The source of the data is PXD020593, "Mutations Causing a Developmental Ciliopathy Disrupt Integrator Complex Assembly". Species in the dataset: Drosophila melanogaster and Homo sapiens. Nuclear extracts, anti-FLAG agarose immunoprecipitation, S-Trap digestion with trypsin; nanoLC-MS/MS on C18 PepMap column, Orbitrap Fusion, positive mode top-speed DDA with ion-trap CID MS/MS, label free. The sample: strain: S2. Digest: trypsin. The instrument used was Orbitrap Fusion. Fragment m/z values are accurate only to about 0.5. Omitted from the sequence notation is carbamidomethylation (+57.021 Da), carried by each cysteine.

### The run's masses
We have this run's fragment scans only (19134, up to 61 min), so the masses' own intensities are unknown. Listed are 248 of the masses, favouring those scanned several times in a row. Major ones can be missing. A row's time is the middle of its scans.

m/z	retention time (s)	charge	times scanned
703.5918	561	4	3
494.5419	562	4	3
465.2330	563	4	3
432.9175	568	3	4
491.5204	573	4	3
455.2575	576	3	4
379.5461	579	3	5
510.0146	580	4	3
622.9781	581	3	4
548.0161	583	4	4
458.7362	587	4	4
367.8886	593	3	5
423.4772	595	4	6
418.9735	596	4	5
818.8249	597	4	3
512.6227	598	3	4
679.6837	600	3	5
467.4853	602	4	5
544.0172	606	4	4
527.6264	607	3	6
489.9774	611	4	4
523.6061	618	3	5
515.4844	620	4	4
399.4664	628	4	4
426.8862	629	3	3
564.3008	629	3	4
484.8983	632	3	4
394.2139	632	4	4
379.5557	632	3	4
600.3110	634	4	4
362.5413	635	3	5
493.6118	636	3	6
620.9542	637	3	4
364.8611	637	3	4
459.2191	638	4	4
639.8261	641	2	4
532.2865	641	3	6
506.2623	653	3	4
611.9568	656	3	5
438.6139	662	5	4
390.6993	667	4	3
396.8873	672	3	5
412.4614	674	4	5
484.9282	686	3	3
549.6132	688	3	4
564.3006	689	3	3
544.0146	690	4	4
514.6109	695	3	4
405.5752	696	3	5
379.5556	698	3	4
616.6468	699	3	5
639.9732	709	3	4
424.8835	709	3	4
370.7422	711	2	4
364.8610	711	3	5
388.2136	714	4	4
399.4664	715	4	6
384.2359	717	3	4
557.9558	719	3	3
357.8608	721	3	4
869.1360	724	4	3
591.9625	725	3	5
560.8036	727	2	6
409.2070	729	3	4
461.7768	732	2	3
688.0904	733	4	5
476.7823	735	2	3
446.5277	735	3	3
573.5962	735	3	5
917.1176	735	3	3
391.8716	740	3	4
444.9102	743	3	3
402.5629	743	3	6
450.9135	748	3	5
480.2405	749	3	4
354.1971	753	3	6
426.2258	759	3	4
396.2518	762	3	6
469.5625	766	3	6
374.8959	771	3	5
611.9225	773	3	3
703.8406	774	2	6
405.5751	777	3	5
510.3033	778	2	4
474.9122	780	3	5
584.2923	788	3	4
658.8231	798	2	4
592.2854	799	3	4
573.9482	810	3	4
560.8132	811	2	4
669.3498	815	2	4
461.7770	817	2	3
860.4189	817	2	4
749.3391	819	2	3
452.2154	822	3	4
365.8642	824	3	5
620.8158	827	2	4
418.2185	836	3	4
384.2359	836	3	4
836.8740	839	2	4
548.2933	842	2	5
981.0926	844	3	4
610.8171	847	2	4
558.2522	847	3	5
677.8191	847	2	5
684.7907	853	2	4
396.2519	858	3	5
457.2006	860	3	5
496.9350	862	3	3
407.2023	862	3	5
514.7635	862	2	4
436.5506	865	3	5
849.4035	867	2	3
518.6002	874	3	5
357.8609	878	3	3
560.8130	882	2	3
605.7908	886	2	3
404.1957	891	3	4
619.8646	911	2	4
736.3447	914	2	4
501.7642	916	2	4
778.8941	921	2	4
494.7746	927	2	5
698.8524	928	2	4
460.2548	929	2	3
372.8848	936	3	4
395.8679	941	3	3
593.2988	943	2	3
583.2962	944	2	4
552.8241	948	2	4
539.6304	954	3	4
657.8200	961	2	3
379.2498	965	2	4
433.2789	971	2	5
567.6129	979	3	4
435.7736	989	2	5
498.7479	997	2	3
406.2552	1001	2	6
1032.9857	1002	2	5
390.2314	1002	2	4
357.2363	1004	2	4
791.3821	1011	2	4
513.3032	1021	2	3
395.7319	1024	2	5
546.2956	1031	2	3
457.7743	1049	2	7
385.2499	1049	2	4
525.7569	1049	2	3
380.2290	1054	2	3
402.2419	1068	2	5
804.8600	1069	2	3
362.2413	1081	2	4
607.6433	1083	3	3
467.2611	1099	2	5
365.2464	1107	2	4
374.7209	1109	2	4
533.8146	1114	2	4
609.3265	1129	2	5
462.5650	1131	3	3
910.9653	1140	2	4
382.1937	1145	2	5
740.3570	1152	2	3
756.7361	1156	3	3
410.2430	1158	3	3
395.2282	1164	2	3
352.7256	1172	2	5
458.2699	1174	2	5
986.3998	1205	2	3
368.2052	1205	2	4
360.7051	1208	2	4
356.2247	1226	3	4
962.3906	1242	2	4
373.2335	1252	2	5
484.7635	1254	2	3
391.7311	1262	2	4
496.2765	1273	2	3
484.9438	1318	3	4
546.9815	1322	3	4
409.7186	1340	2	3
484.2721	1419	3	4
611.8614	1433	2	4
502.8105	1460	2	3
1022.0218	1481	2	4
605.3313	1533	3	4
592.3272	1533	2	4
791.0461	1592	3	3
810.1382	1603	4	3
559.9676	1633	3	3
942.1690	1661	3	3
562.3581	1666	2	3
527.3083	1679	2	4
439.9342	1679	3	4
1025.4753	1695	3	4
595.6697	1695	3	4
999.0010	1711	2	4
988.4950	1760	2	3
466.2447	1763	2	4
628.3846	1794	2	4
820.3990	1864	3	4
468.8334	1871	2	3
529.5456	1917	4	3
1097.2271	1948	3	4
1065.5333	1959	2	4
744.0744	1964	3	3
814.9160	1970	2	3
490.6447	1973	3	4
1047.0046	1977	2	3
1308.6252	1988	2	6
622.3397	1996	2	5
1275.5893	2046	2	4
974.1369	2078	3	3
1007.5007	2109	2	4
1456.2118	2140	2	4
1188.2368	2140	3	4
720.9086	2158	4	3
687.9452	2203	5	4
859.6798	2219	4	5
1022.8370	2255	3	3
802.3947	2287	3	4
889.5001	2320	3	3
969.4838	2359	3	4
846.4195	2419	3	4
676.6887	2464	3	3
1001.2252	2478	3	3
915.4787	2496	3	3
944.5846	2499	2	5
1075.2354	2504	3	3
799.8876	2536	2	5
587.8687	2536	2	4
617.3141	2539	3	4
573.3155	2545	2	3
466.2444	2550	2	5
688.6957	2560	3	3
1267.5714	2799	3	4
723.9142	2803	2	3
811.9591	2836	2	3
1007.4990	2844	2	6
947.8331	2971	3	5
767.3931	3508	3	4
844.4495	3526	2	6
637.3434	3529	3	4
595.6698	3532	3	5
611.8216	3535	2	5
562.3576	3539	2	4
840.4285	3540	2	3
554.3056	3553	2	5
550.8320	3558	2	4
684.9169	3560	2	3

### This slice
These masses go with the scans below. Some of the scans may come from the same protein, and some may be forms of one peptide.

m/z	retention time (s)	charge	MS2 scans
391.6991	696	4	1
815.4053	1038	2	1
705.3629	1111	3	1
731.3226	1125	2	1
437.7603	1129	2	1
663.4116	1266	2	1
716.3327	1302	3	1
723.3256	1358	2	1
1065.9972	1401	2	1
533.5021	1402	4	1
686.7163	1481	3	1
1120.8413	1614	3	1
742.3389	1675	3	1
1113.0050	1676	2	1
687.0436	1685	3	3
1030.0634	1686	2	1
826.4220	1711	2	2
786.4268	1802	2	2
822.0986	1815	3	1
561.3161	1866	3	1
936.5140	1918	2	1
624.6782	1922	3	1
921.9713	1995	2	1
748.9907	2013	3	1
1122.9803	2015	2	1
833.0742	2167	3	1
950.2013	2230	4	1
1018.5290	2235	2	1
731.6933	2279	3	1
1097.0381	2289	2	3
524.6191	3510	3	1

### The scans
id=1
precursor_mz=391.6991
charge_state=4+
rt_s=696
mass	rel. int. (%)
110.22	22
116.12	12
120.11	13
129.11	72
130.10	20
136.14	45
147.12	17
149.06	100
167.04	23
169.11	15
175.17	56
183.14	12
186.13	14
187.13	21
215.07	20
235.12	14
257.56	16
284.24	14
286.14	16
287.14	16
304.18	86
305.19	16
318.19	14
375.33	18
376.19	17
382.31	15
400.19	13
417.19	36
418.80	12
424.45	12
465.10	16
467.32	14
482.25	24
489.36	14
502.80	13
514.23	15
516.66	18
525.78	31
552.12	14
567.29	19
Matched peaks: 175.17 y1, 304.18 y2, 417.19 y3, 514.23 y4, 215.07 b2, 400.19 b4, 525.78 b10²⁺, 286.14 y2-H2O, 287.14 y2-NH3, 187.13 a2, 482.25 b9²⁺ or b5-NH3
Best candidate: VDGKVPHDDSPIER
How sure: 0.99
From: Integrator complex subunit 6 (IntS6, Q9W485)

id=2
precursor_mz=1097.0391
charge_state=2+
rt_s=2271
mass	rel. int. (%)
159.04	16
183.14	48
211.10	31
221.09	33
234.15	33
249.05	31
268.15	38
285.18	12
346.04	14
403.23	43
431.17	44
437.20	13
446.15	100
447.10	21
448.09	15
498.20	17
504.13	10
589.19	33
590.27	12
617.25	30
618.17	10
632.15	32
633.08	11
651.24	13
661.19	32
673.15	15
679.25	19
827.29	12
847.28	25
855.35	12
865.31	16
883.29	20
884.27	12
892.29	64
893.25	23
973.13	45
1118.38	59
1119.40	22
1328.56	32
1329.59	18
Matched peaks: 234.15 y2, 446.15 y4, 632.15 y5, 892.29 y7, 1118.38 y9, 1328.56 y11, 973.13 y16²⁺, 249.05 b2, 346.04 b3, 679.25 b6, 865.31 b7, 498.20 b5-H2O, 661.19 b6-H2O, 847.28 b7-H2O, 221.09 a2, 431.17 a4, 651.24 a6, 159.04 imm. W, 447.10 y4 isotope, 633.08 y5 isotope, 893.25 y7 isotope, 1119.40 y9 isotope, 1329.59 y11 isotope
Best candidate: TFPIGYWPLPEPYWPDSK
How sure: 0.99
From: Integrator complex subunit 6 (IntS6, Q9W485)

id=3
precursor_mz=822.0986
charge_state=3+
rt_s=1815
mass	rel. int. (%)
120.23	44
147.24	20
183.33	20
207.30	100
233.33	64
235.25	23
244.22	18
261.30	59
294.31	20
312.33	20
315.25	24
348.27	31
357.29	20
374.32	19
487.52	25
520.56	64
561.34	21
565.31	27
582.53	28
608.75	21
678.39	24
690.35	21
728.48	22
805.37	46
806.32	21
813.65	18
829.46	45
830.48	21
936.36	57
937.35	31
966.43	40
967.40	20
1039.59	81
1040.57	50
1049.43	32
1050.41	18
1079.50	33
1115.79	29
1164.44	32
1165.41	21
Matched peaks: 147.24 y1, 261.30 y2, 374.32 y3, 487.52 y4, 728.48 y6, 829.46 y7, 1039.59 y9, 520.56 y9²⁺, 1115.79 y19²⁺, 235.25 b2, 966.43 b8, 1079.50 b9, 357.29 y3-NH3, 207.30 a2, 244.22 y4²⁺ or y2-NH3, 120.23 imm. F, 830.48 y7 isotope, 967.40 b8 isotope, 1040.57 y9 isotope
Best candidate: SFPVDKYEIEGCPLTLQILNK
How sure: 0.99
From: Integrator complex subunit 6 (IntS6, Q9W485)

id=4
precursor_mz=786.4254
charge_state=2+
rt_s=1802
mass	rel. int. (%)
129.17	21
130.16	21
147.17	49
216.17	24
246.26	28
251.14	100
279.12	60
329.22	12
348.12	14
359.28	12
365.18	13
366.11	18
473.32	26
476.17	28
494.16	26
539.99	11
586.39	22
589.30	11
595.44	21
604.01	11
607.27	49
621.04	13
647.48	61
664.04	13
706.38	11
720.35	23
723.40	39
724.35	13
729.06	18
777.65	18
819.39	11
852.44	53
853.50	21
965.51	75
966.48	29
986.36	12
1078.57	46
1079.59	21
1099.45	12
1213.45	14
Matched peaks: 147.17 y1, 246.26 y2, 359.28 y3, 473.32 y4, 586.39 y5, 723.40 y6, 852.44 y7, 965.51 y8, 1078.57 y9, 539.99 y9²⁺, 604.01 y10²⁺, 647.48 y11²⁺, 729.06 y12²⁺, 279.12 b2, 366.11 b3, 494.16 b4, 607.27 b5, 720.35 b6, 986.36 b8, 1099.45 b9, 1213.45 b10, 664.04 b11²⁺, 129.17 y1-H2O, 706.38 y6-NH3, 348.12 b3-H2O, 476.17 b4-H2O, 589.30 b5-H2O, 251.14 a2, 777.65 parent-H2O²⁺, 724.35 y6 isotope, 853.50 y7 isotope, 966.48 y8 isotope, 1079.59 y9 isotope
Best candidate: DYSQLLEHLNLVK
How sure: 0.99
From: Integrator complex subunit 6 (IntS6, Q9W485)

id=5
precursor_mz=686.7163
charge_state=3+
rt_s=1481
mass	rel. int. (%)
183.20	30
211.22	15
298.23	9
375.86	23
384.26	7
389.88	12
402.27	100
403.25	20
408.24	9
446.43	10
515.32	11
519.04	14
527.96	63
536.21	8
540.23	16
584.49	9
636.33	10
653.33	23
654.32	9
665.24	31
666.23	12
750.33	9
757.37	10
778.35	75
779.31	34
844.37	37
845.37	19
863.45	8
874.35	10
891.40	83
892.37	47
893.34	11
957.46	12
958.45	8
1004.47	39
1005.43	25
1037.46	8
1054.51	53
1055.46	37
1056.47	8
Matched peaks: 402.27 y4, 515.32 y5, 757.37 y7, 844.37 y8, 957.46 y9, 1054.51 y10, 527.96 y10²⁺, 584.49 y11²⁺, 408.24 b4, 536.21 b5, 665.24 b6, 778.35 b7, 389.88 b7²⁺, 891.40 b8, 446.43 b8²⁺, 1004.47 b9, 384.26 y4-H2O, 1037.46 y10-NH3, 874.35 b8-NH3, 750.33 a7, 863.45 a8, 403.25 y4 isotope, 666.23 b6 isotope, 779.31 b7 isotope, 845.37 y8 isotope, 892.37 b8 isotope, 958.45 y9 isotope, 1005.43 b9 isotope, 1055.46 y10 isotope
Best candidate: NGVHQEIILPLSNQIPGTK
How sure: 0.99
From: Integrator complex subunit 6 (IntS6, Q9W485)

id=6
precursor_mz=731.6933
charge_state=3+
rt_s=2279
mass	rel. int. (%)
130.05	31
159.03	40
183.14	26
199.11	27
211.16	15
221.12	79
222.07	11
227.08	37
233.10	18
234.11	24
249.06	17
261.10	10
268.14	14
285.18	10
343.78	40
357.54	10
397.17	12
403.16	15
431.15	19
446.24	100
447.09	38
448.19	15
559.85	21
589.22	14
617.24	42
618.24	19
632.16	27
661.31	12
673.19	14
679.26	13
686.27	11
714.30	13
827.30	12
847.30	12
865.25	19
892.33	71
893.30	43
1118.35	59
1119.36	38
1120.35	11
The same neutral mass as scan 2, in a different charge state and at about the same time. Recurring here: that scan's b2, b6, b7, y2, y4, y5, y7 and y9.
Matched peaks: 234.11 y2, 446.24 y4, 632.16 y5, 892.33 y7, 1118.35 y9, 559.85 y9²⁺, 249.06 b2, 679.26 b6, 865.25 b7, 130.05 y1-NH3, 661.31 b6-H2O, 847.30 b7-H2O, 221.12 a2, 431.15 a4, 159.03 imm. W, 447.09 y4 isotope, 893.30 y7 isotope, 1119.36 y9 isotope
Best candidate: TFPIGYWPLPEPYWPDSK
How sure: 0.90
From: Integrator complex subunit 6 (IntS6, Q9W485)

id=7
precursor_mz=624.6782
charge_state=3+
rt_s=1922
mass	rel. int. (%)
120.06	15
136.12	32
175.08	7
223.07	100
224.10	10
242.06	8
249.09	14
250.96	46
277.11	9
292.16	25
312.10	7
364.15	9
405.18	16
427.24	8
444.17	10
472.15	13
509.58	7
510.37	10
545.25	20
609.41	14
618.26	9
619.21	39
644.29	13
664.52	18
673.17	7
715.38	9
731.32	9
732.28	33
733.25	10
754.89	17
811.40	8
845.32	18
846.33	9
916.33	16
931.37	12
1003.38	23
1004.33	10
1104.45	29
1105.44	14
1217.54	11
Matched peaks: 175.08 y1, 444.17 y4, 223.07 y4²⁺, 545.25 y5, 644.29 y6, 715.38 y7, 931.37 y9, 618.26 b5, 731.32 b6, 664.52 b12²⁺, 427.24 y4-NH3, 811.40 b7-NH3, 120.06 imm. F
Best candidate: FNQEVLPITDAVTVIGR
How sure: 0.99
From: Forkhead box K, isoform N (FoxK, M9PF47)

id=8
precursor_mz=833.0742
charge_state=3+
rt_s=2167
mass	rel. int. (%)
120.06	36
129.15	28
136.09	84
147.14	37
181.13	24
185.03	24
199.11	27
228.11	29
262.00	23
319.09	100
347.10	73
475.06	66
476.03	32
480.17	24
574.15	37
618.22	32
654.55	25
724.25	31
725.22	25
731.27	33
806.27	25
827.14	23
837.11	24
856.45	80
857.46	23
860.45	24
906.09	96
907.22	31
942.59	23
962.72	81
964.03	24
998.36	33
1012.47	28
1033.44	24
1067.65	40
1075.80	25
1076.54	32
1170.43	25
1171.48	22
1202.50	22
Matched peaks: 147.14 y1, 480.17 y4, 724.25 y6, 837.11 y7, 1170.43 y10, 654.55 y11²⁺, 806.27 y14²⁺, 856.45 y15²⁺, 906.09 y16²⁺, 962.72 y17²⁺, 1012.47 y18²⁺, 1076.54 y19²⁺, 347.10 b2, 475.06 b3, 574.15 b4, 129.15 y1-H2O, 319.09 a2, 827.14 parent-H2O³⁺, 120.06 imm. F, 136.09 imm. Y, 1171.48 y10 isotope
Best candidate: CWQVIVTN(+0.98)GMHGFELPFGYLK
How sure: 0.85
From: Integrator complex subunit 6 (IntS6, Q9W485)

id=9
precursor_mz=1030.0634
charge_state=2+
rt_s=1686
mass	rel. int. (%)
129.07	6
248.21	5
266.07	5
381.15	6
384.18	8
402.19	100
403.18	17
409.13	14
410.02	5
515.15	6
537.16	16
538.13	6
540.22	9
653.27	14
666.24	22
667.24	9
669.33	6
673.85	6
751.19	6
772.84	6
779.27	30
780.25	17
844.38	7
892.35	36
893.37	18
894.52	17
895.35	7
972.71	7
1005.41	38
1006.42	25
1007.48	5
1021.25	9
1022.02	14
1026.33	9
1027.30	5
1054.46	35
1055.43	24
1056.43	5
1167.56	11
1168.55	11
Against scan 5, the neutral mass is about 0.99 Da heavier. The peaks in common include that scan's y4, y5, y8 and y10.
Matched peaks: 248.21 y2, 402.19 y4, 515.15 y5, 844.38 y8, 1054.46 y10, 1167.56 y11, 972.71 y18²⁺, 409.13 b4, 537.16 b5, 666.24 b6, 779.27 b7, 892.35 b8, 1005.41 b9, 772.84 b14²⁺, 129.07 y1-H2O, 384.18 y4-H2O, 381.15 a4, 751.19 a7, 1021.25 parent-H2O²⁺, 1022.02 parent-NH3²⁺, 403.18 y4 isotope, 410.02 b4 isotope, 538.13 b5 isotope, 667.24 b6 isotope, 780.25 b7 isotope, 893.37 b8 isotope, 1006.42 b9 isotope, 1055.43 y10 isotope
Best candidate: N(+0.98)GVHQEIILPLSNQIPGTK
How sure: 0.95
From: Integrator complex subunit 6 (IntS6, Q9W485)

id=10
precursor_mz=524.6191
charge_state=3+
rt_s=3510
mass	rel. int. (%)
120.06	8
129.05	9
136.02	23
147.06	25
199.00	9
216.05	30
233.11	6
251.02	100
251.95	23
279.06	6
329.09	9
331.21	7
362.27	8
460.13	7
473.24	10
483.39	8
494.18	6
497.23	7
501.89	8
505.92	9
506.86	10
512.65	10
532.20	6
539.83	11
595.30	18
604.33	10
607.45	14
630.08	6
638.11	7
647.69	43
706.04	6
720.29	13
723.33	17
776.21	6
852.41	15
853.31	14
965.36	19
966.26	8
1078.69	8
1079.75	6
Same neutral mass as scan 4, in a different charge state, but 28 min later. Shared peaks include that scan's y1, y4, y6, y7, y9, y9²⁺, y10²⁺ and y11²⁺.
Matched peaks: 147.06 y1, 473.24 y4, 723.33 y6, 362.27 y6²⁺, 852.41 y7, 483.39 y8²⁺, 1078.69 y9, 539.83 y9²⁺, 604.33 y10²⁺, 647.69 y11²⁺, 279.06 b2, 494.18 b4, 720.29 b6, 607.45 b10²⁺, 129.05 y1-H2O, 251.02 a2, 595.30 y10-NH3²⁺ or y10-H2O²⁺, 136.02 imm. Y, 1079.75 y9 isotope
Best candidate: DYSQLLEHLNLVK
How sure: 0.99
From: Integrator complex subunit 6 (IntS6, Q9W485)

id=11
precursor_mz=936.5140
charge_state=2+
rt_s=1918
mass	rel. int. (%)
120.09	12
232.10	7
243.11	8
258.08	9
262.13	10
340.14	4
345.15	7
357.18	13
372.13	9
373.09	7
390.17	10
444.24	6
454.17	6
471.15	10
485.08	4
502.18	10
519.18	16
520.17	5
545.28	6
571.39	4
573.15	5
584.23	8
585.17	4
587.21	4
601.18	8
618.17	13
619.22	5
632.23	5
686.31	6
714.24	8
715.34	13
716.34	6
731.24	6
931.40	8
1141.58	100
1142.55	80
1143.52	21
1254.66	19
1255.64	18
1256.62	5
Same neutral mass as scan 7, at another charge and at about the same time. The peaks in common include scan 7's b5, b6, y4, y5, y7 and y9.
Matched peaks: 232.10 y2, 345.15 y3, 444.24 y4, 545.28 y5, 715.34 y7, 931.40 y9, 1141.58 y11, 571.39 y11²⁺, 1254.66 y12, 262.13 b2, 390.17 b3, 519.18 b4, 618.17 b5, 731.24 b6, 372.13 b3-H2O, 502.18 b4-NH3, 601.18 b5-NH3, 714.24 b6-NH3, 520.17 b4 isotope, 619.22 b5 isotope, 716.34 y7 isotope, 1142.55 y11 isotope, 1255.64 y12 isotope
Best candidate: FNQEVLPITDAVTVIGR
How sure: 0.99
From: Forkhead box K, isoform N (FoxK, M9PF47)

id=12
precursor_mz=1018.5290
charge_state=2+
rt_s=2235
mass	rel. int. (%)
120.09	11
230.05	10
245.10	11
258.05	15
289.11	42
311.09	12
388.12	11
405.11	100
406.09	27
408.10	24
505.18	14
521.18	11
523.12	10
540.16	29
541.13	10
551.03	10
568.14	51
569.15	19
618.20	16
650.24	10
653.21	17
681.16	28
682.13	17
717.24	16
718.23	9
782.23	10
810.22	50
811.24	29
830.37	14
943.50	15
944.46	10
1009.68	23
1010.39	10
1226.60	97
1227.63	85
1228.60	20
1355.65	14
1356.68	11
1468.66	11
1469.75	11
Matched peaks: 289.11 y3, 505.18 y5, 618.20 y6, 717.24 y7, 830.37 y8, 943.50 y9, 1226.60 y12, 1355.65 y13, 1468.66 y14, 258.05 b2, 405.11 b3, 568.14 b4, 681.16 b5, 810.22 b6, 230.05 a2, 540.16 a4, 653.21 a5, 782.23 a6, 1009.68 parent-H2O²⁺, 1010.39 parent-NH3²⁺, 120.09 imm. F, 406.09 b3 isotope, 569.15 b4 isotope, 718.23 y7 isotope, 811.24 b6 isotope, 944.46 y9 isotope, 1227.63 y12 isotope, 1356.68 y13 isotope, 1469.75 y14 isotope
Best candidate: CPFYLEPSVIIVITDGGR
How sure: 0.99
From: Integrator complex subunit 6 (IntS6, Q9W485)

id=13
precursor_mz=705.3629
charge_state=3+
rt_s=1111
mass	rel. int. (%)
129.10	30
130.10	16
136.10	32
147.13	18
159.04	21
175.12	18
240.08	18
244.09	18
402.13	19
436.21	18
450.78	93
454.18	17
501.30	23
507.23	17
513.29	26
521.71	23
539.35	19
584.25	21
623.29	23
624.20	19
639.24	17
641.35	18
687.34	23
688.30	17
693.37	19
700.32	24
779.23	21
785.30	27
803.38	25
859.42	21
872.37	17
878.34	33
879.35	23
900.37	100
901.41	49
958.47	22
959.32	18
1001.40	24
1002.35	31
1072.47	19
Matched peaks: 147.13 y1, 159.04 y3²⁺, 803.38 y8, 402.13 y8²⁺, 900.37 y9, 450.78 y9²⁺, 1001.40 y10, 501.30 y10²⁺, 1072.47 y11, 641.35 b6, 521.71 b10²⁺, 785.30 y8-H2O, 240.08 b2-NH3, 454.18 b4-NH3, 623.29 b6-H2O, 129.10 y1-H2O or b2²⁺, 901.41 y9 isotope
Best candidate: QQLTAVGTNEATPSAEQAVAK
How sure: 0.90
From: Integrator complex subunit 6 (IntS6, Q9W485)

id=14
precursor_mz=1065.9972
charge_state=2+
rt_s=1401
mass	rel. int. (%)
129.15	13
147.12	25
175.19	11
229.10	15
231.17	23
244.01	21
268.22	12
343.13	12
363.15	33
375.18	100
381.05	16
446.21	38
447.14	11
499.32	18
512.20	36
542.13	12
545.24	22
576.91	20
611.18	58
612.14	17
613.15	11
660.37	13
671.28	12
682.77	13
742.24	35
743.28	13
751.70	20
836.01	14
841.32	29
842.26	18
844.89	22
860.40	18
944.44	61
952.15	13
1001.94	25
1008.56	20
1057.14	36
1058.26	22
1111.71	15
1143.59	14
Matched peaks: 147.12 y1, 375.18 y3, 446.21 y4, 545.24 y5, 660.37 y6, 860.40 y8, 944.44 y17²⁺, 1008.56 y18²⁺, 244.01 b2, 381.05 b3, 512.20 b4, 611.18 b5, 742.24 b6, 841.32 b7, 363.15 b3-H2O, 1057.14 parent-H2O²⁺, 447.14 y4 isotope, 612.14 b5 isotope, 743.28 b6 isotope, 842.26 b7 isotope
Best candidate: DKHMVMVDEADLSDVAPMK
How sure: 0.99
From: Integrator complex subunit 6 (IntS6, Q9W485)

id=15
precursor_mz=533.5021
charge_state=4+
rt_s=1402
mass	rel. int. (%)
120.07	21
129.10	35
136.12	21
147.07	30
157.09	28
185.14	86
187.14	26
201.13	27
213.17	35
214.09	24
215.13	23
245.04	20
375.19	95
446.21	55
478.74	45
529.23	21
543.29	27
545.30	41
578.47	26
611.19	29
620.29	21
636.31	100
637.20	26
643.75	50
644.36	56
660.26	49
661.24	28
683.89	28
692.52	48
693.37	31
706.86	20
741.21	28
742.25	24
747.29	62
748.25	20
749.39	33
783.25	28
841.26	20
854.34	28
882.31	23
Same neutral mass as scan 14, at another charge and at about the same time. Recurring here: that scan's b5, b7, y1, y3, y4, y5 and y6.
Matched peaks: 147.07 y1, 375.19 y3, 446.21 y4, 545.30 y5, 660.26 y6, 747.29 y7, 611.19 b5, 841.26 b7, 478.74 b8²⁺, 543.29 b9²⁺, 636.31 b11²⁺, 129.10 y1-H2O, 683.89 b12-H2O²⁺, 529.23 parent-H2O⁴⁺, 748.25 y7 isotope
Best candidate: DKHMVMVDEADLSDVAPMK
How sure: 0.99
From: Integrator complex subunit 6 (IntS6, Q9W485)

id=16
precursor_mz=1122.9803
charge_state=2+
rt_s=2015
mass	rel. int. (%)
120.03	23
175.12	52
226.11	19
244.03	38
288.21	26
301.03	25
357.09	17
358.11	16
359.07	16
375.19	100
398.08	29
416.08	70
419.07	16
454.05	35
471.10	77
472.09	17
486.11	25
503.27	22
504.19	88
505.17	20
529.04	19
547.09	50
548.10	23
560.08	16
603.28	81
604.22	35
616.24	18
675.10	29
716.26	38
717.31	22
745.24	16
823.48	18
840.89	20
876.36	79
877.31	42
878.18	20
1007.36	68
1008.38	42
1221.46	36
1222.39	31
Matched peaks: 175.12 y1, 288.21 y2, 375.19 y3, 504.19 y4, 603.28 y5, 716.26 y6, 876.36 y7, 1007.36 y8, 1221.46 y10, 301.03 b3, 416.08 b4, 547.09 b5, 675.10 b6, 357.09 y3-H2O, 486.11 y4-H2O, 840.89 y14-H2O²⁺, 398.08 b4-H2O, 529.04 b5-H2O, 745.24 b7-NH3, 120.03 imm. F, 505.17 y4 isotope, 548.10 b5 isotope, 604.22 y5 isotope, 717.31 y6 isotope, 1008.38 y8 isotope, 1222.39 y10 isotope
Best candidate: GDQDMQSDFVDMCIVESLR
How sure: 0.99
From: Integrator complex subunit 6 (IntS6, Q9W485)

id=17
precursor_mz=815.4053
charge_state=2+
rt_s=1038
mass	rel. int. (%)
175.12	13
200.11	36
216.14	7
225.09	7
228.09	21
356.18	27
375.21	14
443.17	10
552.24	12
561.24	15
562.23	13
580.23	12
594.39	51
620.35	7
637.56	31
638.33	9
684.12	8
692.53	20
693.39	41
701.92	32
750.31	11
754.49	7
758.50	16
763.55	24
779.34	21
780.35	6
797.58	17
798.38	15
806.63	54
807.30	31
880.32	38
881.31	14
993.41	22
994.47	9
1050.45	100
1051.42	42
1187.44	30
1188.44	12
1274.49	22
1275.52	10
Matched peaks: 175.12 y1, 375.21 y3, 561.24 y5, 779.34 y7, 880.32 y8, 993.41 y9, 1050.45 y10, 1187.44 y11, 594.39 y11²⁺, 1274.49 y12, 637.56 y12²⁺, 701.92 y13²⁺, 758.50 y14²⁺, 228.09 b2, 356.18 b3, 443.17 b4, 580.23 b5, 750.31 b7, 620.35 b6-NH3, 200.11 a2, 552.24 a5, 806.63 parent-H2O²⁺, 807.30 parent-NH3²⁺, 780.35 y7 isotope, 881.31 y8 isotope, 994.47 y9 isotope, 1051.42 y10 isotope, 1188.44 y11 isotope, 1275.52 y12 isotope
Best candidate: NLQSHGLTSMGESLR
How sure: 0.99
From: Integrator complex subunit 6 (IntS6, Q9W485)

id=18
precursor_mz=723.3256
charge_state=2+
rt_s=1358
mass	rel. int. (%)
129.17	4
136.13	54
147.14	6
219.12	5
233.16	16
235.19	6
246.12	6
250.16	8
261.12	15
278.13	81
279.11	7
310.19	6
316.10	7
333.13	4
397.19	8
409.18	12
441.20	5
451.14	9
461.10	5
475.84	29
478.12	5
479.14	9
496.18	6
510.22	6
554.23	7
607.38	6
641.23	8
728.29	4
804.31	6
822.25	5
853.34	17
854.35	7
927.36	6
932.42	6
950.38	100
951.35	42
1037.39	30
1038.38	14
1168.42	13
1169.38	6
Matched peaks: 147.14 y1, 310.19 y2, 441.20 y3, 554.23 y4, 853.34 y7, 950.38 y8, 475.84 y8²⁺, 1037.39 y9, 1168.42 y10, 278.13 b2, 409.18 b3, 496.18 b4, 129.17 y1-H2O, 932.42 y8-H2O, 510.22 y9-H2O²⁺, 261.12 b2-NH3, 478.12 b4-H2O, 479.14 b4-NH3, 250.16 a2, 854.35 y7 isotope, 951.35 y8 isotope, 1038.38 y9 isotope, 1169.38 y10 isotope
Best candidate: YNMSPPSDLMYK
How sure: 0.99
From: Integrator complex subunit 6 (IntS6, Q9W485)

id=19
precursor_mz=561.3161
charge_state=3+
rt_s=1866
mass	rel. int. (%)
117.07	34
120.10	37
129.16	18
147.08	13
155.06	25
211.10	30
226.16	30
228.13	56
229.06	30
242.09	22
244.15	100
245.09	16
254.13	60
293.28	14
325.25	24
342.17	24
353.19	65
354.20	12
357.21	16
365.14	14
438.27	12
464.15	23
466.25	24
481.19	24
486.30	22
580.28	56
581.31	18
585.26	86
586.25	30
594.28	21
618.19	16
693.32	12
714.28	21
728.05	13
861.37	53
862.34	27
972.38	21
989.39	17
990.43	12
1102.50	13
Matched peaks: 147.08 y1, 244.15 y2, 357.21 y3, 585.26 y5, 293.28 y5²⁺, 714.28 y6, 861.37 y7, 989.39 y8, 1102.50 y9, 728.05 y13²⁺, 228.13 b2, 325.25 b3, 481.19 b5, 580.28 b6, 693.32 b7, 226.16 y2-H2O, 972.38 y8-NH3, 486.30 y8-H2O²⁺, 211.10 b2-NH3, 365.14 b4-NH3, 464.15 b5-NH3, 120.10 imm. F, 581.31 b6 isotope, 586.25 y5 isotope, 862.34 y7 isotope, 990.43 y8 isotope
Best candidate: VQPGVVLQFEPMLPK
How sure: 0.99
From: Integrator complex subunit 6 (IntS6, Q9W485)

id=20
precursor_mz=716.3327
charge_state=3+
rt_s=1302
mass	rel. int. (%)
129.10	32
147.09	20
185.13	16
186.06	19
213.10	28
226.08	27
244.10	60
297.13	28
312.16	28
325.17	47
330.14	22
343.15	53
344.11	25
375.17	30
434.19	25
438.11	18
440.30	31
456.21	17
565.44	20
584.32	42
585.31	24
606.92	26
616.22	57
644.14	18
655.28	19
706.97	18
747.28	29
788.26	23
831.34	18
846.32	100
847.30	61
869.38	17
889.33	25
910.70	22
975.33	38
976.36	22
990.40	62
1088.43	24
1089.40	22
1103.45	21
Relative to scan 14, the neutral mass is about 16.00 Da heavier. Shared peaks include scan 14's b2, y1 and y3.
Matched peaks: 147.09 y1, 375.17 y3, 747.28 y7, 975.33 y9, 244.10 b2, 644.14 b11²⁺, 129.10 y1-H2O, 226.08 b2-H2O, 976.36 y9 isotope
Best candidate: DKHMVM(+15.99)VDEADLSDVAPMK
How sure: 0.50
Other possibilities: DKHM(+15.99)VMVDEADLSDVAPMK (prob. 0.40)
From: Integrator complex subunit 6 (IntS6, Q9W485)

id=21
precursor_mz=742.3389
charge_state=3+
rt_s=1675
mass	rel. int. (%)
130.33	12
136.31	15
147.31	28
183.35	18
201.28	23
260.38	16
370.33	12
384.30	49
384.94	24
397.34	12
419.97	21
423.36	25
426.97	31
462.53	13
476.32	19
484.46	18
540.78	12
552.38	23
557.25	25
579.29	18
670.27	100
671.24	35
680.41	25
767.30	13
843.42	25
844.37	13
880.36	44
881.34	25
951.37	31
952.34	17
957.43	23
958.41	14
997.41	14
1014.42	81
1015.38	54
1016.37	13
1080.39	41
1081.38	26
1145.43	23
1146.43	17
Matched peaks: 147.31 y1, 260.38 y2, 423.36 y3, 552.38 y4, 680.41 y5, 843.42 y6, 957.43 y7, 1014.42 y8, 1145.43 y9, 397.34 b4, 557.25 b5, 670.27 b6, 767.30 b7, 384.30 b7²⁺, 880.36 b8, 951.37 b9, 476.32 b9²⁺, 1080.39 b10, 540.78 b10²⁺, 997.41 y8-NH3, 136.31 imm. Y, 671.24 b6 isotope, 844.37 y6 isotope, 881.34 b8 isotope, 952.34 b9 isotope, 958.41 y7 isotope, 1015.38 y8 isotope, 1081.38 b10 isotope, 1146.43 y9 isotope
Best candidate: DSGHCLPIAEMGNYQEYLK
How sure: 0.99
From: Integrator complex subunit 6 (IntS6, Q9W485)

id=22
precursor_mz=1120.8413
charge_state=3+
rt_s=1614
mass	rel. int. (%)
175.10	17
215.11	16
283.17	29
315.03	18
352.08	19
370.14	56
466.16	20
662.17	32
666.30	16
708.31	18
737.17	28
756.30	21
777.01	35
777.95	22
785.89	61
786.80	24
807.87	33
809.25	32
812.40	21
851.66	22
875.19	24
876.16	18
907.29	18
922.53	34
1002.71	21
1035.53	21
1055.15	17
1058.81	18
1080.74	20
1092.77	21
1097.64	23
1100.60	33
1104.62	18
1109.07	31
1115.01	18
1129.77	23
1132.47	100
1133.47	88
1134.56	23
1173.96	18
Matched peaks: 175.10 y1, 662.17 y5, 809.25 y6, 1035.53 y8, 1132.47 y9, 807.87 y14²⁺, 1002.71 y19²⁺, 315.03 b3, 1058.81 b22²⁺, 922.53 b19²⁺ or y7, 1133.47 y9 isotope
Best candidate: INSSCGSSPTHNN(+0.98)GGMGSPGQSLPLIFTEEQR
How sure: 0.65
Other possibilities: INSSCGSSPTHN(+0.98)NGGMGSPGQSLPLIFTEEQR (prob. 0.10); IN(+0.98)SSCGSSPTHNNGGMGSPGQSLPLIFTEEQR (prob. 0.05)
From: Integrator complex subunit 6 (IntS6, Q9W485)

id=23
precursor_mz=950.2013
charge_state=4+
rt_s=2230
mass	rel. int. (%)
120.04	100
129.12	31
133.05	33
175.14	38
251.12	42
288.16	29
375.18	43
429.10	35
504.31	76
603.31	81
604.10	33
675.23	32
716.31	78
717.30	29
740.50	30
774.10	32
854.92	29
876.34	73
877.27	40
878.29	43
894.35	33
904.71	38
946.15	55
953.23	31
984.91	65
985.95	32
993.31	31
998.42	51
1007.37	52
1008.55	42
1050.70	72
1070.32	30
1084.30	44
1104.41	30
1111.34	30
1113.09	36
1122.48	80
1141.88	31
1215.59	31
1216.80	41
Against scan 16, the neutral mass is about 1552.83 Da heavier. Recurring here: scan 16's y1, y2, y3, y4, y5, y6, y7 and y8.
Matched peaks: 175.14 y1, 288.16 y2, 375.18 y3, 504.31 y4, 603.31 y5, 716.31 y6, 876.34 y7, 1007.37 y8, 1122.48 y9, 984.91 b17²⁺, 1050.70 b18²⁺, 1215.59 b21²⁺, 251.12 a2, 854.92 b15-H2O²⁺ or b15-NH3²⁺, 120.04 imm. F, 717.30 y6 isotope, 877.27 y7 isotope, 1008.55 y8 isotope
Best candidate: DYSQLLEHLNLVKGDQDMQSDFVDMCIVESLR
How sure: 0.90
From: Integrator complex subunit 6 (IntS6, Q9W485)

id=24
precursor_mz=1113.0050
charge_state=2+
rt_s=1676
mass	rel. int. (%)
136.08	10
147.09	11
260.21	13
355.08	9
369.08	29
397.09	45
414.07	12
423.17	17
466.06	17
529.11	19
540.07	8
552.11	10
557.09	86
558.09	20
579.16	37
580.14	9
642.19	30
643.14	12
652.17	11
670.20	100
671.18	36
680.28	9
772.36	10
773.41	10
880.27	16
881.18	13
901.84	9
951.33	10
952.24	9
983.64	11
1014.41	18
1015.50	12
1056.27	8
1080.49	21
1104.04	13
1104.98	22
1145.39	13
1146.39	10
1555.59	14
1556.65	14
Same neutral mass as scan 21, at another charge and at about the same time. Shared peaks include that scan's b10, y1, y2, y3, y4, y5, y8 and y9.
Matched peaks: 147.09 y1, 260.21 y2, 423.17 y3, 552.11 y4, 680.28 y5, 1014.41 y8, 1145.39 y9, 1555.59 y13, 397.09 b4, 557.09 b5, 670.20 b6, 880.27 b8, 951.33 b9, 1080.49 b10, 773.41 b14²⁺, 901.84 b16²⁺, 652.17 b6-H2O, 369.08 a4, 529.11 a5, 642.19 a6, 983.64 y16²⁺ or b17²⁺, 1104.04 parent-H2O²⁺, 136.08 imm. Y, 558.09 b5 isotope, 671.18 b6 isotope, 1015.50 y8 isotope, 1146.39 y9 isotope, 1556.65 y13 isotope
Best candidate: DSGHCLPIAEMGNYQEYLK
How sure: 0.99
From: Integrator complex subunit 6 (IntS6, Q9W485)

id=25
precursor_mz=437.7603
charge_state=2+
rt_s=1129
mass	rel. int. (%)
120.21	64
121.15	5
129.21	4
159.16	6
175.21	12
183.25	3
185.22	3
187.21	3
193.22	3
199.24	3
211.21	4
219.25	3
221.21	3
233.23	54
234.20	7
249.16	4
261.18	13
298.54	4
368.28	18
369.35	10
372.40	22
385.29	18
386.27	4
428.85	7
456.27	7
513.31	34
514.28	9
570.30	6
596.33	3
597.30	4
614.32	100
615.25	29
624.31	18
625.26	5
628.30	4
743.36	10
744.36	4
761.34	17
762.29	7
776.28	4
Matched peaks: 175.21 y1, 385.29 y3, 456.27 y4, 513.31 y5, 614.32 y6, 761.34 y7, 261.18 b2, 368.28 y3-NH3, 596.33 y6-H2O, 597.30 y6-NH3, 743.36 y7-H2O, 372.40 y7-H2O²⁺, 233.23 a2, 428.85 parent-H2O²⁺, 120.21 imm. F, 386.27 y3 isotope, 514.28 y5 isotope, 615.25 y6 isotope, 762.29 y7 isotope
Best candidate: LFTGAPLR
How sure: 0.99
From: Integrator complex subunit 6 (IntS6, Q9W485)

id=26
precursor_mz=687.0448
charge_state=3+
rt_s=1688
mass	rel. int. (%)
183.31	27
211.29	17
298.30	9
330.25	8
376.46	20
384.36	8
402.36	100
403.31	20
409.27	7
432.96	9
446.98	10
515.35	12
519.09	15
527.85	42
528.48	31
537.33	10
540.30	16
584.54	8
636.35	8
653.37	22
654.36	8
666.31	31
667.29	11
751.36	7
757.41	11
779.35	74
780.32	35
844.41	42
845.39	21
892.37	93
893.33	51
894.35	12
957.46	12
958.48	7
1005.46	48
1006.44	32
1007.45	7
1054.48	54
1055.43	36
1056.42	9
The same neutral mass as scan 9, at another charge and at about the same time. Recurring here: that scan's b6, b7, b8, b9, y4, y5, y8 and y10.
Matched peaks: 402.36 y4, 515.35 y5, 757.41 y7, 844.41 y8, 957.46 y9, 1054.48 y10, 527.85 y10²⁺, 584.54 y11²⁺, 409.27 b4, 537.33 b5, 666.31 b6, 779.35 b7, 892.37 b8, 446.98 b8²⁺, 1005.46 b9, 751.36 a7, 519.09 b5-H2O or y10-H2O²⁺, 403.31 y4 isotope, 667.29 b6 isotope, 780.32 b7 isotope, 845.39 y8 isotope, 893.33 b8 isotope, 958.48 y9 isotope, 1006.44 b9 isotope, 1055.43 y10 isotope
Best candidate: N(+0.98)GVHQEIILPLSNQIPGTK
How sure: 0.90
From: Integrator complex subunit 6 (IntS6, Q9W485)

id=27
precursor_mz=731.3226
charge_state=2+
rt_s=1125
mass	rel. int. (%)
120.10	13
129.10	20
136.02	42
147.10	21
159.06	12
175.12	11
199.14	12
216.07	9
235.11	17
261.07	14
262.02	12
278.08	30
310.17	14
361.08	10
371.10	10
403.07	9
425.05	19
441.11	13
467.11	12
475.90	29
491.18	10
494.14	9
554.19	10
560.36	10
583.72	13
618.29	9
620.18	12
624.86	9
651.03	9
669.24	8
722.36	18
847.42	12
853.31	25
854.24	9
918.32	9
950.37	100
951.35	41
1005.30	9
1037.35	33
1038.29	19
Relative to scan 18, the neutral mass is about 15.99 Da heavier. Recurring here: that scan's y1, y2, y3, y4, y7, y8, y8²⁺ and y9. Shifted by that mass: scan 18's b3 to 425.05.
Matched peaks: 147.10 y1, 310.17 y2, 441.11 y3, 554.19 y4, 669.24 y5, 853.31 y7, 950.37 y8, 475.90 y8²⁺, 1037.35 y9, 278.08 b2, 425.05 b3, 129.10 y1-H2O, 261.07 b2-NH3, 494.14 b4-H2O, 722.36 parent-H2O²⁺, 854.24 y7 isotope, 951.35 y8 isotope, 1038.29 y9 isotope
Best candidate: YNM(+15.99)SPPSDLMYK
How sure: 0.99
From: Integrator complex subunit 6 (IntS6, Q9W485)

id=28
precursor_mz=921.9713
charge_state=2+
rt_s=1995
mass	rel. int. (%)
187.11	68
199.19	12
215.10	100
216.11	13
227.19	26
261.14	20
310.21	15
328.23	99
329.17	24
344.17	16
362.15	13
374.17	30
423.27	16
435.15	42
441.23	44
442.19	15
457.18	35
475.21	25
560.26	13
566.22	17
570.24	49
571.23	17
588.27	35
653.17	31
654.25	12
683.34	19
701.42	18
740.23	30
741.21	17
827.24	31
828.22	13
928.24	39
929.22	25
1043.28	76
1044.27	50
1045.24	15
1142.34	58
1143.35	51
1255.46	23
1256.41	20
Matched peaks: 435.15 y3, 566.22 y4, 653.17 y5, 740.23 y6, 827.24 y7, 928.24 y8, 1043.28 y9, 1142.34 y10, 1255.46 y11, 215.10 b2, 328.23 b3, 441.23 b4, 588.27 b5, 701.42 b6, 310.21 b3-H2O, 423.27 b4-H2O, 570.24 b5-H2O, 683.34 b6-H2O, 187.11 a2, 560.26 a5, 442.19 b4 isotope, 571.23 b5-H2O isotope, 654.25 y5 isotope, 741.21 y6 isotope, 828.22 y7 isotope, 929.22 y8 isotope, 1044.27 y9 isotope, 1143.35 y10 isotope, 1256.41 y11 isotope
Best candidate: TIILFLVDTSSSMCQK
How sure: 0.99
From: Integrator complex subunit 6 (IntS6, Q9W485)

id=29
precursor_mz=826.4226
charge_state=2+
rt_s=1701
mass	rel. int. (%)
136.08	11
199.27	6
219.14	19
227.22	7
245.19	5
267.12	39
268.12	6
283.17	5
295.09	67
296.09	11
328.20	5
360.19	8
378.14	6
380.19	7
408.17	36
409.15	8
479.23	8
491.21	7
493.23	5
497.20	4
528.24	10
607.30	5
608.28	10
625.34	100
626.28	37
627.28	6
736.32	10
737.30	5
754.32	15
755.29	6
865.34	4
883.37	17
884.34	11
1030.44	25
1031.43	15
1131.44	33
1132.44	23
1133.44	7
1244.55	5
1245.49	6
Matched peaks: 360.19 y3, 528.24 y5, 625.34 y6, 754.32 y7, 378.14 y7²⁺, 883.37 y8, 1030.44 y9, 1131.44 y10, 1244.55 y11, 295.09 b2, 408.17 b3, 607.30 y6-H2O, 608.28 y6-NH3, 736.32 y7-H2O, 865.34 y8-H2O, 267.12 a2, 380.19 a3, 493.23 a4, 409.15 b3 isotope, 626.28 y6 isotope, 755.29 y7 isotope, 884.34 y8 isotope, 1031.43 y9 isotope, 1132.44 y10 isotope
Best candidate: YMLLTFEEPPANVK
How sure: 0.99
From: Integrator complex subunit 6 (IntS6, Q9W485)

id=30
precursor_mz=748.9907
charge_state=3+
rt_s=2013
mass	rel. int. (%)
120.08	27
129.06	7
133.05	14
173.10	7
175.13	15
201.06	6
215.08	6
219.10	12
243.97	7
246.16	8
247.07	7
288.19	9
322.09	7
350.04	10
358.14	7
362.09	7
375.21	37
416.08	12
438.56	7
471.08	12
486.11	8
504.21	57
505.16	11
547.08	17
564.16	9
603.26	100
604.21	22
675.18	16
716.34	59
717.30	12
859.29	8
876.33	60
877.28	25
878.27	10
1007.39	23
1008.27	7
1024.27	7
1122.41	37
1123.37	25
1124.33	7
Same neutral mass as scan 16, at another charge and at about the same time. Recurring here: that scan's y1, y2, y3, y4, y5, y6, y7 and y8.
Matched peaks: 175.13 y1, 288.19 y2, 375.21 y3, 504.21 y4, 603.26 y5, 716.34 y6, 876.33 y7, 1007.39 y8, 1122.41 y9, 173.10 b2, 416.08 b4, 547.08 b5, 675.18 b6, 1024.27 b9, 358.14 y3-NH3, 486.11 y4-H2O, 859.29 b8-H2O or y7-NH3, 120.08 imm. F, 505.16 y4 isotope, 604.21 y5 isotope, 717.30 y6 isotope, 1008.27 y8 isotope
Best candidate: GDQDMQSDFVDMCIVESLR
How sure: 0.99
From: Integrator complex subunit 6 (IntS6, Q9W485)

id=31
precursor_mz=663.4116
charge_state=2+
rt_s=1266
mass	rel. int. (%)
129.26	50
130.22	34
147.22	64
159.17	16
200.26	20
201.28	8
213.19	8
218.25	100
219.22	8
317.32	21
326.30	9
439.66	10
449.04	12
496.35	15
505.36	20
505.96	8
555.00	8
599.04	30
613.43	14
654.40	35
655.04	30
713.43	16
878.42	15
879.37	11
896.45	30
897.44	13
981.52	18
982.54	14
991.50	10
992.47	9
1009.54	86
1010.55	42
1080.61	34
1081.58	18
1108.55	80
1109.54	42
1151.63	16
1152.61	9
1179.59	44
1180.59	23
Matched peaks: 147.22 y1, 218.25 y2, 317.32 y3, 713.43 y7, 599.04 y11²⁺, 613.43 b5, 896.45 b8, 1009.54 b9, 505.36 b9²⁺, 1108.55 b10, 555.00 b10²⁺, 1179.59 b11, 129.26 y1-H2O, 213.19 b2-H2O, 326.30 b3-H2O, 878.42 b8-H2O, 991.50 b9-H2O, 981.52 a9, 1151.63 a11, 654.40 parent-H2O²⁺, 897.44 b8 isotope, 1010.55 b9 isotope, 1109.54 b10 isotope, 1180.59 b11 isotope
Best candidate: ETLLRPVSLVAK
How sure: 0.99
From: Integrator complex subunit 6 (IntS6, Q9W485)

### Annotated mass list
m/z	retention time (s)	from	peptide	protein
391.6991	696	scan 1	VDGKVPHDDSPIER	IntS6
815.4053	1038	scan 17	NLQSHGLTSMGESLR	IntS6
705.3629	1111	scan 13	QQLTAVGTNEATPSAEQAVAK	IntS6
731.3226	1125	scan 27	YNM(+15.99)SPPSDLMYK	IntS6
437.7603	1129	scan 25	LFTGAPLR	IntS6
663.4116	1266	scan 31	ETLLRPVSLVAK	IntS6
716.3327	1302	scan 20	DKHMVM(+15.99)VDEADLSDVAPMK (site uncertain)	IntS6
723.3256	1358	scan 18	YNMSPPSDLMYK	IntS6
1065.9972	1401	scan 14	DKHMVMVDEADLSDVAPMK	IntS6
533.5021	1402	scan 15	DKHMVMVDEADLSDVAPMK	IntS6
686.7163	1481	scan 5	NGVHQEIILPLSNQIPGTK	IntS6
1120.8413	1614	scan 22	INSSCGSSPTHNN(+0.98)GGMGSPGQSLPLIFTEEQR (site uncertain)	IntS6
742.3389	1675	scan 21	DSGHCLPIAEMGNYQEYLK	IntS6
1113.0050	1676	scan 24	DSGHCLPIAEMGNYQEYLK	IntS6
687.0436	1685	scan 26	N(+0.98)GVHQEIILPLSNQIPGTK	IntS6
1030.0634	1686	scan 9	N(+0.98)GVHQEIILPLSNQIPGTK	IntS6
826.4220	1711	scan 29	YMLLTFEEPPANVK	IntS6
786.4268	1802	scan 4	DYSQLLEHLNLVK	IntS6
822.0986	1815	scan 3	SFPVDKYEIEGCPLTLQILNK	IntS6
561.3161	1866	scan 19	VQPGVVLQFEPMLPK	IntS6
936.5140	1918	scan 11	FNQEVLPITDAVTVIGR	FoxK
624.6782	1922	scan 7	FNQEVLPITDAVTVIGR	FoxK
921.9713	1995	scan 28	TIILFLVDTSSSMCQK	IntS6
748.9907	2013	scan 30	GDQDMQSDFVDMCIVESLR	IntS6
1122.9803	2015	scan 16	GDQDMQSDFVDMCIVESLR	IntS6
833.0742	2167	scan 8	CWQVIVTN(+0.98)GMHGFELPFGYLK	IntS6
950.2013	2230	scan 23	DYSQLLEHLNLVKGDQDMQSDFVDMCIVESLR	IntS6
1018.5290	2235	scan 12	CPFYLEPSVIIVITDGGR	IntS6
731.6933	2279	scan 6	TFPIGYWPLPEPYWPDSK	IntS6
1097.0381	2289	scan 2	TFPIGYWPLPEPYWPDSK	IntS6
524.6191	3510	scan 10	DYSQLLEHLNLVK	IntS6

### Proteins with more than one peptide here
- Scans 1, 2, 3, 4, 5, 6, 8, 9, 10, 12, 13, 14, 15, 16, 17, 18, 19, 20, 21, 22, 23, 24, 25, 26, 27, 28, 29, 30 and 31: 20 peptides of Integrator complex subunit 6 (IntS6, Q9W485). These scans cover residues 2-17, 53-66, 82-96, 119-136, 141-159, 187-200, 229-243, 295-312, 340-360, 366-386, 417-428, 515-522, 584-614, 640-658, 1159-1190, 1214-1245 and 1263-1283 of its 1284 residues.